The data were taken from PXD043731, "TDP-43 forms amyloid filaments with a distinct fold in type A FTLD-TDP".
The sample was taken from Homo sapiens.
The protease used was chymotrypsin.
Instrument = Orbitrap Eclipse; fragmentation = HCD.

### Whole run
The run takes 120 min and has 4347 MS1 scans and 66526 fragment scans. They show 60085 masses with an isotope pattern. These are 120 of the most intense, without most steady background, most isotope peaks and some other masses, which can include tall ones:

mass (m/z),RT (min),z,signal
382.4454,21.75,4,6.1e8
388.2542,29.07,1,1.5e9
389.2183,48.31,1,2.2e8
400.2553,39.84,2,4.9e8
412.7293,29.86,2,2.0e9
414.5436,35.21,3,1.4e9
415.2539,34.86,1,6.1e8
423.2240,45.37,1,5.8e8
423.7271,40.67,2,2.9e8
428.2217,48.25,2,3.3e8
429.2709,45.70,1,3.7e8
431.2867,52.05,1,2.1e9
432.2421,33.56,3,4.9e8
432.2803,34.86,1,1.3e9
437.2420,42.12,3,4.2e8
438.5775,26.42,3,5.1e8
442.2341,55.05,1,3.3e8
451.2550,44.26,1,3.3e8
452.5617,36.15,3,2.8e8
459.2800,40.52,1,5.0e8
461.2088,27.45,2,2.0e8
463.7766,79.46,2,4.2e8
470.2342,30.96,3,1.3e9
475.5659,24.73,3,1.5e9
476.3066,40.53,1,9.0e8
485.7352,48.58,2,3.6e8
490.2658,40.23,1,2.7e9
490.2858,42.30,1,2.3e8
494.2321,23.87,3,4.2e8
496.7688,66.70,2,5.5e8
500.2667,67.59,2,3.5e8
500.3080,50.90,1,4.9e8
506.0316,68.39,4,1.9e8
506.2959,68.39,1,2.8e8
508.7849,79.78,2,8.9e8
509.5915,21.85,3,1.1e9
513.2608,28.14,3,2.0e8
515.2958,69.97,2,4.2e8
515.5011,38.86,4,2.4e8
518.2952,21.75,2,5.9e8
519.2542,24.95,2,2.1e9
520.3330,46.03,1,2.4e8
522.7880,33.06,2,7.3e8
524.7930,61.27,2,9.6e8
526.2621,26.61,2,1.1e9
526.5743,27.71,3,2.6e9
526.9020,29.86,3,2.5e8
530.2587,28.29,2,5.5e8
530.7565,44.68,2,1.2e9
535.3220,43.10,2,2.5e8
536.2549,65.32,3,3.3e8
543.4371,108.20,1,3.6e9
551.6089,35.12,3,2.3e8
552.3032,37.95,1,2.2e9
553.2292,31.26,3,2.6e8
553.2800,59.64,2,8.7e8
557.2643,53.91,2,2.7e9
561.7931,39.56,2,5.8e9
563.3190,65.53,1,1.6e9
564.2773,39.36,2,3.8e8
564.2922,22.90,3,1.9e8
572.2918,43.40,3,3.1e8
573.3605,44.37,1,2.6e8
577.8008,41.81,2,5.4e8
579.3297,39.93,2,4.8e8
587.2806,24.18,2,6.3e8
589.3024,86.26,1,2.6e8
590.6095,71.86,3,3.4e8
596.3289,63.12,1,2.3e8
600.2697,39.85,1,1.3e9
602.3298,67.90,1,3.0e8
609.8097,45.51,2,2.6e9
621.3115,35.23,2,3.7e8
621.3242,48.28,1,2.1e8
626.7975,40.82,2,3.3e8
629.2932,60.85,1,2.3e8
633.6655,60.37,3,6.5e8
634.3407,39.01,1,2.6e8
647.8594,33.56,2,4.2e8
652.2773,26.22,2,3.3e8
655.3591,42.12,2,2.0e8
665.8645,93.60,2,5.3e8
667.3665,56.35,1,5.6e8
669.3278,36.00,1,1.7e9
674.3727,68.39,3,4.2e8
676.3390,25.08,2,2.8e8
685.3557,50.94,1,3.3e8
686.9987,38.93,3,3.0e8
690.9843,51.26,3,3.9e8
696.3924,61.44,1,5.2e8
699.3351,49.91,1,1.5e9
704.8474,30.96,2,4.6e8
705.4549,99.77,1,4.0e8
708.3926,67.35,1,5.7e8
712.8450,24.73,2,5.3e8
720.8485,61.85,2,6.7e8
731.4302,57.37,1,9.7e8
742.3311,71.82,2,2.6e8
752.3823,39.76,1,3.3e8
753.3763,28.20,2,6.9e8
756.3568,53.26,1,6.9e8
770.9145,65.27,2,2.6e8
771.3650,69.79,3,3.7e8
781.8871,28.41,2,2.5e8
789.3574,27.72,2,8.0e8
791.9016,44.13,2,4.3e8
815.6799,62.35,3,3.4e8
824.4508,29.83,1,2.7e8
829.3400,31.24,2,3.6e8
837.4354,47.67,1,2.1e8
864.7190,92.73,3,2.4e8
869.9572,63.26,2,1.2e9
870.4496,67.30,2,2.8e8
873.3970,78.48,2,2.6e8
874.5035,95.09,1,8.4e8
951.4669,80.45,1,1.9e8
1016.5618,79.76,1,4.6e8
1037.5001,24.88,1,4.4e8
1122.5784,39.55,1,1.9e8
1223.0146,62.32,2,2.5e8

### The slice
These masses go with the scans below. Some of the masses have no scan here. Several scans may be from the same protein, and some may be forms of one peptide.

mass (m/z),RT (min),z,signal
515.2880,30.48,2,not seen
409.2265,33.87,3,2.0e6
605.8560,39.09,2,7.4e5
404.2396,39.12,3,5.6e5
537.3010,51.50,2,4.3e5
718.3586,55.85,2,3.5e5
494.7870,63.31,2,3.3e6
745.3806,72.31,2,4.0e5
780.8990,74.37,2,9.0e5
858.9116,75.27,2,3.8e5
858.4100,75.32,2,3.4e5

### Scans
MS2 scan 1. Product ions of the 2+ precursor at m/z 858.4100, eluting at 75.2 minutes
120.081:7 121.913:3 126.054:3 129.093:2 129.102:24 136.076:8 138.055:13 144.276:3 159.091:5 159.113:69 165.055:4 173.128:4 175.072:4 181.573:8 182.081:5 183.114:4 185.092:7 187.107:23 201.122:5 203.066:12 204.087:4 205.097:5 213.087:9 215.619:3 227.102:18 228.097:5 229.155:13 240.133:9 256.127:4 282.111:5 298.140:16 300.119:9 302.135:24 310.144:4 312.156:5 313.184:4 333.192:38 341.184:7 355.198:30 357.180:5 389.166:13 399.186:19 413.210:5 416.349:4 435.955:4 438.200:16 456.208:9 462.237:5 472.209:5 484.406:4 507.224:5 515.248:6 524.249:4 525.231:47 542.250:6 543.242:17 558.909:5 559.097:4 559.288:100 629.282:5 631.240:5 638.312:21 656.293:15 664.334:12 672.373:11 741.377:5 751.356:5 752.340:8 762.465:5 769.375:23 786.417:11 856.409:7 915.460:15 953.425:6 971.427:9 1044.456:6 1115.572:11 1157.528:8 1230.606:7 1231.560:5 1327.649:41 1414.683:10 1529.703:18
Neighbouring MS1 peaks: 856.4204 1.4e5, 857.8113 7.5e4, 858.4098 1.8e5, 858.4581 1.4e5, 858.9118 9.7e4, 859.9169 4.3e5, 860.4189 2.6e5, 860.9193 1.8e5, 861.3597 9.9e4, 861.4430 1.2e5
What each peak is: y_1 +W 205.10; y_2 +K 333.19; y_3 +E 462.24; y_4 +P 559.29; y_5 +I 672.37; y_6 +N 786.42; y_7 +E 915.46; y_9 +SL 1115.57; y_10 +D 1230.61; y_11 +P 1327.65; y_11 2+ 664.33; y_12 +S 1414.68; y_13 +D 1529.70; b_2 +SV 187.11; b_3 +D 302.14; b_4 +S 389.17; b_10 1044.46; b_11 +I 1157.53; y_6-NH3 769.38; a_2 159.11; int SL-CO 173.13; int DS-CO 175.07; int SL-H2O 183.11; int SP 185.09; int SL 201.12; int DS 203.07; int PD 213.09; int PE 227.10; int DSP-H2O 282.11; int DSP 300.12; int PEK 355.20; int VDSP 399.19; int PDSLE 542.25; int PDSLEN 656.29; imm. W 159.09
Best match: SVDSPDSLENIPEKW [firm]
From: Rho-related GTP-binding protein RhoB (RHOB, P62745)

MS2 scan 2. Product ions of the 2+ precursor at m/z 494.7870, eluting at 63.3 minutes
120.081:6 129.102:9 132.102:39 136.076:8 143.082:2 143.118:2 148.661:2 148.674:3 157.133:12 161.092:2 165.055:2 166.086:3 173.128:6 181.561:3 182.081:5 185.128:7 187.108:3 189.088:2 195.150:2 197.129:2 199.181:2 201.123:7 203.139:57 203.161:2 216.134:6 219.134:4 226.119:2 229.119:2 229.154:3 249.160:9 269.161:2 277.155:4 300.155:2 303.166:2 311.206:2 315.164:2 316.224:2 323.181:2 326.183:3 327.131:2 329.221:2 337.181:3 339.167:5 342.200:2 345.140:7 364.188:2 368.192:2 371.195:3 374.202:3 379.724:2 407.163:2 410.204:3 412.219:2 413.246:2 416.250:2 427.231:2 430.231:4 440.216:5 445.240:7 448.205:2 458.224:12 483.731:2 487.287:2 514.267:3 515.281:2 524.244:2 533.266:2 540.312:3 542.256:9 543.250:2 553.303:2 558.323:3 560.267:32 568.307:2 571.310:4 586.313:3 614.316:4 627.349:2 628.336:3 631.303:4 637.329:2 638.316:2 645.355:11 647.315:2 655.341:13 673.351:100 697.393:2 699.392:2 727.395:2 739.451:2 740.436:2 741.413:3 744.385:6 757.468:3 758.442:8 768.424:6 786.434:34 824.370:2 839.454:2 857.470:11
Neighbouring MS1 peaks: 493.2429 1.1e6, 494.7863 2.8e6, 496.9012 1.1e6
What each peak is: y_1 +L 132.10; y_2 +A 203.14; y_3 +I 316.22; b_2 +SK 216.13; b_3 +S 303.17; b_4 +A 374.20; b_5 +A 445.24; b_6 +D 560.27; b_7 +I 673.35; b_7 2+ 337.18; b_8 +I 786.43; b_9 +A 857.47; y_2-H2O 185.13; b_5-H2O 427.23; b_6-H2O 542.26; b_7-H2O 655.34; b_8-H2O 768.42; b_9-H2O 839.45; a_7 645.36; a_8 758.44; int AA 143.08; int DI-CO 201.12; int DI 229.12; int ADI 300.16; int DII 342.20; int SAAD 345.14; int AADI 371.20
Best match: SKSAADIIAL [firm]
From: Dihydropyrimidinase-related protein 1 (CRMP1, Q14194)

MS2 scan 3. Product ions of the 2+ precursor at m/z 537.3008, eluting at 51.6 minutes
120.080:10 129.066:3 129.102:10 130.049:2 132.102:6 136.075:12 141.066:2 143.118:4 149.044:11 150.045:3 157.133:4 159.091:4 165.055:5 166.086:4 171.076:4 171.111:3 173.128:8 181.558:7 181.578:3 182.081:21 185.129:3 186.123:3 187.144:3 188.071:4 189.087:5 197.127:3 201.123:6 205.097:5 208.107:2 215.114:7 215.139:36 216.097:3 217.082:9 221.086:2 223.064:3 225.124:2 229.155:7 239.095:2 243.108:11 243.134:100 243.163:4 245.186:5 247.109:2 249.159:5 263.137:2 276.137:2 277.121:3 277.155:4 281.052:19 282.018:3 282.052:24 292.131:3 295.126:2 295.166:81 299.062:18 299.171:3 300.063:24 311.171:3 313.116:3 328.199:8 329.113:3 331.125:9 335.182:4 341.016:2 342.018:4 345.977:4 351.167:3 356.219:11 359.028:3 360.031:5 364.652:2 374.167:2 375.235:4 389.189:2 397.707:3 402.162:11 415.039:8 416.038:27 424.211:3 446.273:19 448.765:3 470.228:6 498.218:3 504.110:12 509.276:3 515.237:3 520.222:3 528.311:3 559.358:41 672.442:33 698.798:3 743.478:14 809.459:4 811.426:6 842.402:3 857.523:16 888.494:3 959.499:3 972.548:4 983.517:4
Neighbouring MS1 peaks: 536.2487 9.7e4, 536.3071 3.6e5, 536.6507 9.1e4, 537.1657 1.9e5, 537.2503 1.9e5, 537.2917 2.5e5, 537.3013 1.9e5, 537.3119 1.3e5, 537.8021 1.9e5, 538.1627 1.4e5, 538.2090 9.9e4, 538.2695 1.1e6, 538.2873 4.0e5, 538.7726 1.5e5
What each peak is: y_1 +L 132.10; y_3 +RS 375.24; y_4 +A 446.27; y_5 +I 559.36; y_6 +L 672.44; y_7 +A 743.48; y_8 +N 857.52; y_9 +D 972.55; b_2 +TD 217.08; b_3 +N 331.13; b_4 +A 402.16; y_2-H2O 201.12; b_3-H2O 313.12; b_5-NH3 498.22; a_2 189.09; a_4 374.17; int NAL 299.17
Best match: TDNALIARSL [firm]
From: Large ribosomal subunit protein uL30 (RPL7, P18124)

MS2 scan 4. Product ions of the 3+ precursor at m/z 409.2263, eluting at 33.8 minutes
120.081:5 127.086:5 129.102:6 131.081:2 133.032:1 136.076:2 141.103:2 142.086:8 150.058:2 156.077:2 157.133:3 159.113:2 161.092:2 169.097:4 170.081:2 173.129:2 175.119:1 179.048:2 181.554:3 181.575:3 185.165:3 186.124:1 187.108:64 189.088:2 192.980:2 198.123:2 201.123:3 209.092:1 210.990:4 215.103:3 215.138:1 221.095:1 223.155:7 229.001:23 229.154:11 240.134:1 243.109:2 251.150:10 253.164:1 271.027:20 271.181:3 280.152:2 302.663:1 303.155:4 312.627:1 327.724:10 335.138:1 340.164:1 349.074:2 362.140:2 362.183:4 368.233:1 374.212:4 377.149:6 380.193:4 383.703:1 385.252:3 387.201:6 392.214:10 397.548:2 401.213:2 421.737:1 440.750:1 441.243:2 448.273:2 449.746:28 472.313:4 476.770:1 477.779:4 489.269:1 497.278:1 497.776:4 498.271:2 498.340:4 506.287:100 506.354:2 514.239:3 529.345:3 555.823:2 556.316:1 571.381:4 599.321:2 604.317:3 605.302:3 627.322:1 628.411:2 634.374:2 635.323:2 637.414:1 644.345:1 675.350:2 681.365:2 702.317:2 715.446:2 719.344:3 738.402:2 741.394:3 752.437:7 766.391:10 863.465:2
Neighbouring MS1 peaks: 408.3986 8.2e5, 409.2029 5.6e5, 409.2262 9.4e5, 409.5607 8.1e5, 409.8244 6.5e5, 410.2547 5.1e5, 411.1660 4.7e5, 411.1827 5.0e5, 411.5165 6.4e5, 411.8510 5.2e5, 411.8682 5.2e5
What each peak is: y_2 +PL 229.15; y_3 +R 385.25; y_4 +I 498.34; y_5 2+ +R 327.72; y_8 2+ +GQD 477.78; y_9 2+ +G 506.29; y_10 2+ +V 555.82; b_2 +DV 215.10; y_3-NH3 368.23; y_5-NH3 637.41; y_6-NH3 752.44; y_7-NH3 2+ 440.75; y_9-H2O 2+ 497.28; y_9-NH3 2+ 497.78; a_2 187.11; int GGQ 243.11
Best match: DVGGQDRIRPL [firm]
From: ADP-ribosylation factor 4 (ARF4, P18085)

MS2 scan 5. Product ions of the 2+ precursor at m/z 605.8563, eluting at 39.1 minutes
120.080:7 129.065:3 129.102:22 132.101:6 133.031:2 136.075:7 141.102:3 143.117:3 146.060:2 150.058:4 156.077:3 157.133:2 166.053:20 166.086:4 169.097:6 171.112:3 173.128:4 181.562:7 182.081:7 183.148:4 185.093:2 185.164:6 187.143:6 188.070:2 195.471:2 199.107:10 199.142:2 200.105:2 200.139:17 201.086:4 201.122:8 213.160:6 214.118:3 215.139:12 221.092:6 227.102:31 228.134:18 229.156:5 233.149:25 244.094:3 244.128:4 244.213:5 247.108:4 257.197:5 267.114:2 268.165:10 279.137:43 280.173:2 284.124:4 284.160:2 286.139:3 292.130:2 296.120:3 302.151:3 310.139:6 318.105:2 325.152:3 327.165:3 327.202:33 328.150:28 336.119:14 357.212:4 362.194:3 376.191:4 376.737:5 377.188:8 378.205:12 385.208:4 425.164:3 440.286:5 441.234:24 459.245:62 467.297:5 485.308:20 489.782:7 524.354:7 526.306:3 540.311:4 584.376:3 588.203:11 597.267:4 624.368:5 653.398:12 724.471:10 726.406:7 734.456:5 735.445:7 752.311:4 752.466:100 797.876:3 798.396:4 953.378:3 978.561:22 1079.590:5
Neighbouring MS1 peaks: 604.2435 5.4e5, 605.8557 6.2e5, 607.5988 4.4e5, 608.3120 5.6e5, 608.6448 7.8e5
What each peak is: y_1 +L 132.10; y_2 +T 233.15; y_3 +E 362.19; y_4 +P 459.25; y_7 +PAV 726.41; b_2 +KK 257.20; b_4 +EV 485.31; b_6 +PA 653.40; b_6 2+ 327.20; b_7 +V 752.47; b_7 2+ 376.74; b_9 +PE 978.56; b_9 2+ 489.78; b_10 2+ +T 540.31; y_2-H2O 215.14; y_4-H2O 441.23; b_4-H2O 467.30; b_7-H2O 734.46; b_7-NH3 735.45; a_7 724.47; int PA-CO 141.10; int AV-CO 143.12; int PA 169.10; int AV 171.11; int PE-CO 199.11; int PE 227.10; int VPA 268.17; int PET-H2O 310.14; int PET 328.15; int KEV 357.21
Best match: KKEVPAVPETL [firm]
From: Large ribosomal subunit protein uL30 (RPL7, P18124)

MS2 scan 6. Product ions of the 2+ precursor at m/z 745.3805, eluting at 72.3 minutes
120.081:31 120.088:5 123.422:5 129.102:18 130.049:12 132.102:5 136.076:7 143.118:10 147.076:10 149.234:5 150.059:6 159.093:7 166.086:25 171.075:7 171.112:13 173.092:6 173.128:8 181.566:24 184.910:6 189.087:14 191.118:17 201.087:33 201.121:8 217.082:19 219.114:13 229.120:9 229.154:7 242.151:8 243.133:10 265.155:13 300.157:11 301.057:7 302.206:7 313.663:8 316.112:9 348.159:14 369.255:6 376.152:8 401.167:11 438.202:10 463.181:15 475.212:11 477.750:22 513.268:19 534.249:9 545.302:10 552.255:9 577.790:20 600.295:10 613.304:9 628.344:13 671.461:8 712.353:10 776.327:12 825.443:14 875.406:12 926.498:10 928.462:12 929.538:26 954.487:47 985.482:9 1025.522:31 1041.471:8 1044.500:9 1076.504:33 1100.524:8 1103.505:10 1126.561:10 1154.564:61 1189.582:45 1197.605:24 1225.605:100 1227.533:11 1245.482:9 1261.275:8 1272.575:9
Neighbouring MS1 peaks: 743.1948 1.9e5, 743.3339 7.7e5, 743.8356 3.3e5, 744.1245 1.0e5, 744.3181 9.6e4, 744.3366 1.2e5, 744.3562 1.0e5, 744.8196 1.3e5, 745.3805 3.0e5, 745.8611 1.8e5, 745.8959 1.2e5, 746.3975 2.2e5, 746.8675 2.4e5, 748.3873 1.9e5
What each peak is: y_1 +F 166.09; y_2 +V 265.16; b_2 +LS 201.12; b_6 712.35; b_7 +L 825.44; b_8 +E 954.49; b_8 2+ 477.75; b_9 +A 1025.52; b_9 2+ 513.27; b_10 +E 1154.56; b_10 2+ 577.79; b_11 +A 1225.61; b_11 2+ 613.30; a_2 173.13; a_8 926.50; a_11 1197.61; int EAV 300.16; int EAEA 401.17; imm. F 120.08
Best match: LSRPEELEAEAVF [firm]
From: Dihydropyrimidinase-related protein 1 (CRMP1, Q14194) (or a close relative)

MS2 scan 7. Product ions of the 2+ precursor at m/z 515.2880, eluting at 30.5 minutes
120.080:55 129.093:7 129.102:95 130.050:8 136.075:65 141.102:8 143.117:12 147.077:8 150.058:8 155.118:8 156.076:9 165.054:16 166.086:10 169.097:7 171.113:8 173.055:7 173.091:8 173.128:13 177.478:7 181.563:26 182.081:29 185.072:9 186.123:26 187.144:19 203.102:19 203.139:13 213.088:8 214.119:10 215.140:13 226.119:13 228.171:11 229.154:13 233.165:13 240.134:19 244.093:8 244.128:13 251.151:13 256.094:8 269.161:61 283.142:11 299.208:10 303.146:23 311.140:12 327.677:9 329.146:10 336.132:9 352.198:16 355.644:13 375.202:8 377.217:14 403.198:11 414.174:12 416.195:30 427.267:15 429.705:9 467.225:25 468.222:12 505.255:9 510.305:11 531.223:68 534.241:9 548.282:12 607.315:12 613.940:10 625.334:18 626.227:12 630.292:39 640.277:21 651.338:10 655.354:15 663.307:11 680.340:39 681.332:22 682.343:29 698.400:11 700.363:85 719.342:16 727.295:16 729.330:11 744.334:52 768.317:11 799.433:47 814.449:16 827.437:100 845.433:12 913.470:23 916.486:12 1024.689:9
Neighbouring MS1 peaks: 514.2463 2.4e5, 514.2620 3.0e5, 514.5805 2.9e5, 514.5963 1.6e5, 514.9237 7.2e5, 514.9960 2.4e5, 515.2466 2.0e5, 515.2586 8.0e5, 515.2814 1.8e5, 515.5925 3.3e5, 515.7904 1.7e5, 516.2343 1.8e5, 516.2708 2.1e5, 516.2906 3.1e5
What each peak is: no assignments
Best match: no confident match

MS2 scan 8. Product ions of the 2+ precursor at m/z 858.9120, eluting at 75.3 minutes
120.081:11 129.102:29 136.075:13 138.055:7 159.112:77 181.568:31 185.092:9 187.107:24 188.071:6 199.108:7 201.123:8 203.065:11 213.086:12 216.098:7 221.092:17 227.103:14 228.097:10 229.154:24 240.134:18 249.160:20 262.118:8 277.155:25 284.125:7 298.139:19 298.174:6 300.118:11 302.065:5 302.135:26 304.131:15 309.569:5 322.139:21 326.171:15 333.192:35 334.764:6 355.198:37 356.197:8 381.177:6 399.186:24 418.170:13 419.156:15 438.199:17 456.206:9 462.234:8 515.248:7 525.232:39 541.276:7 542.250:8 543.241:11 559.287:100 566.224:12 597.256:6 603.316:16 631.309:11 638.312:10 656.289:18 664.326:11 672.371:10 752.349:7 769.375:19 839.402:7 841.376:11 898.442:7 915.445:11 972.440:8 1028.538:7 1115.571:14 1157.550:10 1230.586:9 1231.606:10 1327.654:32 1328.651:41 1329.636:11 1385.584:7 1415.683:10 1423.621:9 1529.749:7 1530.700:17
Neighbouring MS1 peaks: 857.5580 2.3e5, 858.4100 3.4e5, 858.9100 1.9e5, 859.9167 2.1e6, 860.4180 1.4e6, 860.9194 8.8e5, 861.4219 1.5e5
What each peak is: y_2 +KW 333.19; y_3 +E 462.23; y_4 +P 559.29; y_5 +I 672.37; y_8 +LEN 1028.54; y_9 +S 1115.57; y_11 +PD 1327.65; y_11 2+ 664.33; b_2 +SV 187.11; b_3 +D 302.14; y_4-H2O 541.28; b_3-H2O 284.13; a_2 159.11; int DSP 300.12; int PEK 355.20; int VDSP 399.19; int PDSLEN 656.29; y_11 M+1 1328.65
Best match: SVDSPDSLENIPEKW isolated at M+1 [firm]
From: Rho-related GTP-binding protein RhoB (RHOB, P62745)

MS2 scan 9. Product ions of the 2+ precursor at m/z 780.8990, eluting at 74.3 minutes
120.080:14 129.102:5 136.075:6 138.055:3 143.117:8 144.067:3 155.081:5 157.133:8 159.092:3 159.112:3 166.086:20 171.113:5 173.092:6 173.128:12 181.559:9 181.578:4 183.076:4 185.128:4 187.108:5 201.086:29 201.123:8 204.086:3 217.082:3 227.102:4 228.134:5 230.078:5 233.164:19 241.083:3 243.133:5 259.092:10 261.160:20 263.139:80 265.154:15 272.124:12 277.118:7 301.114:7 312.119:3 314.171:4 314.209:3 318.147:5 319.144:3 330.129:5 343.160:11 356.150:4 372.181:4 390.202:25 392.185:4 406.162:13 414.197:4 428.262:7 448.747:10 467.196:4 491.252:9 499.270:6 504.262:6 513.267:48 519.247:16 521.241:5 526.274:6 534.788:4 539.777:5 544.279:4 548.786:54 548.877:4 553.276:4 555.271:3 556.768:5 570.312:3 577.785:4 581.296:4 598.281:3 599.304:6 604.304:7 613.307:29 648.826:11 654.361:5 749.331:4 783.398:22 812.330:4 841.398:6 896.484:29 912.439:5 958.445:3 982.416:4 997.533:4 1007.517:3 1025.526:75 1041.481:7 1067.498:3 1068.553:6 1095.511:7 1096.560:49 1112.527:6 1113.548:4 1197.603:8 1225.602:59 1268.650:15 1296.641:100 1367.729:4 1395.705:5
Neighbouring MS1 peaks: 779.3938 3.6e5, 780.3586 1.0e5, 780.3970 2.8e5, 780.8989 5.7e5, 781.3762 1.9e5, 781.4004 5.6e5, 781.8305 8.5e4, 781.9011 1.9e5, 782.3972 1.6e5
Compared with scan 6, the neutral mass is about 71.04 Da heavier. Recurring here: that scan's y_1 and y_2. Moved by the same mass, divided by the ion's charge: that scan's b_6 to 783.40 (b_7 here), b_7 to 896.48 (b_8 here), b_8 to 1025.53 (b_9 here), b_8 2+ to 513.27 (b_9 2+ here), b_9 to 1096.56 (b_10 here).
What each peak is: y_1 +F 166.09; y_2 +V 265.15; b_2 +AL 185.13; b_4 +SR 428.26; b_6 +PE 654.36; b_7 +E 783.40; b_8 +L 896.48; b_8 2+ 448.75; b_9 +E 1025.53; b_9 2+ 513.27; b_10 +A 1096.56; b_10 2+ 548.79; b_11 +E 1225.60; b_11 2+ 613.31; b_12 +A 1296.64; b_12 2+ 648.83; b_13 +V 1395.71; b_9-H2O 1007.52; b_9-H2O 2+ 504.26; b_10-H2O 2+ 539.78; b_11-H2O 2+ 604.30; a_2 157.13; a_9 997.53; a_11 1197.60; a_12 1268.65; int AV-CO 143.12; int AV 171.11; int EA-CO 173.09; int LS-CO 173.13; int EA-H2O 183.08; int EA 201.09; int LS 201.12; int PE 227.10; int EE-H2O 241.08; int EL 243.13; int EE 259.09; int AEA 272.12; int EAE-H2O 312.12; int LEA 314.17; int EAE 330.13; imm. F 120.08
Best match: ALSRPEELEAEAVF [firm]
From: Dihydropyrimidinase-related protein 1 (CRMP1, Q14194)

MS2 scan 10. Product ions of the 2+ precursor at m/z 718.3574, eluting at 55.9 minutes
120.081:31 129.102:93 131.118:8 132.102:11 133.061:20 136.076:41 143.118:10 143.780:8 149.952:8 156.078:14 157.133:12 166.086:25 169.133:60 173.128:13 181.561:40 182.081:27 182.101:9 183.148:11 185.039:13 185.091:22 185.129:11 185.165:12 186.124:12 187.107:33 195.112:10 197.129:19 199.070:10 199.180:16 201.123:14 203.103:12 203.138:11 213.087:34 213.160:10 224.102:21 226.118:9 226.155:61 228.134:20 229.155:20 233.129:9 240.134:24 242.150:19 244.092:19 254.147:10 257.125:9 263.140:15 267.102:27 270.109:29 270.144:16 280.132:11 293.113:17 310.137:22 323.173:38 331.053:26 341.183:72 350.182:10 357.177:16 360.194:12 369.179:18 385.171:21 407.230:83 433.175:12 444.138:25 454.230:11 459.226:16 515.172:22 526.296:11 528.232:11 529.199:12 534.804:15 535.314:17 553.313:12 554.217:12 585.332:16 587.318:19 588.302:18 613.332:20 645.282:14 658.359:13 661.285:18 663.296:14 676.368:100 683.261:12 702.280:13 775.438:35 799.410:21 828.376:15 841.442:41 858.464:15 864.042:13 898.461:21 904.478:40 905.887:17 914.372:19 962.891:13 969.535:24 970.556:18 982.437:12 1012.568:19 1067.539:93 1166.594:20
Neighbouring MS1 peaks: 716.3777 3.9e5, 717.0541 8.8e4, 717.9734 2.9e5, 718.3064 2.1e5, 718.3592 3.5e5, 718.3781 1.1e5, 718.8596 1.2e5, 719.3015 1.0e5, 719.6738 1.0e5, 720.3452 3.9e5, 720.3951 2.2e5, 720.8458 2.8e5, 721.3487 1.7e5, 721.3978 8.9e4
What each peak is: y_1 +Y 182.08; y_3 +PK 407.23; y_6 +PAT 676.37; y_7 +V 775.44; y_8 +E 904.48; y_9 +Y 1067.54; y_10 +V 1166.59; b_3 +DGP 270.11; b_4 +V 369.18; b_6 +YE 661.29; y_6-H2O 658.36; a_4 341.18; int PAT 270.14; int PVY 360.19; int PVYEV 588.30; imm. Y 136.08
Best match: DGPVYEVPATPKY [firm]
From: Dihydropyrimidinase-related protein 1 (CRMP1, Q14194)

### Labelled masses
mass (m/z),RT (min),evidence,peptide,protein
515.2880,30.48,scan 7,not assigned,-
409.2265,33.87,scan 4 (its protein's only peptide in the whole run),DVGGQDRIRPL,ARF4 (rests on one peptide)
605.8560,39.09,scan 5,KKEVPAVPETL,RPL7
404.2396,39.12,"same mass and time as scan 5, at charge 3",KKEVPAVPETL,RPL7
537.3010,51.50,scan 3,TDNALIARSL,RPL7
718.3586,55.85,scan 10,DGPVYEVPATPKY,CRMP1
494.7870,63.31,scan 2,SKSAADIIAL,CRMP1
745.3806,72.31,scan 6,LSRPEELEAEAVF,CRMP1 (or a close relative)
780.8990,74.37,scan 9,ALSRPEELEAEAVF,CRMP1
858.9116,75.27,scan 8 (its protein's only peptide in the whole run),SVDSPDSLENIPEKW isolated at M+1,RHOB (rests on one peptide)
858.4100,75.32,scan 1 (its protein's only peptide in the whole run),SVDSPDSLENIPEKW,RHOB (rests on one peptide)

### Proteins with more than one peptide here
- Scans 2, 6, 9 and 10: 4 peptides of Dihydropyrimidinase-related protein 1 (CRMP1, Q14194). These scans cover residues 224-237, 257-266 and 500-512 of its 572 residues. 1 of the peptides could also come from a close relative.
- Scans 3 and 5: 2 peptides of Large ribosomal subunit protein uL30 (RPL7, P18124). These scans cover residues 8-18 and 170-179 of its 248 residues.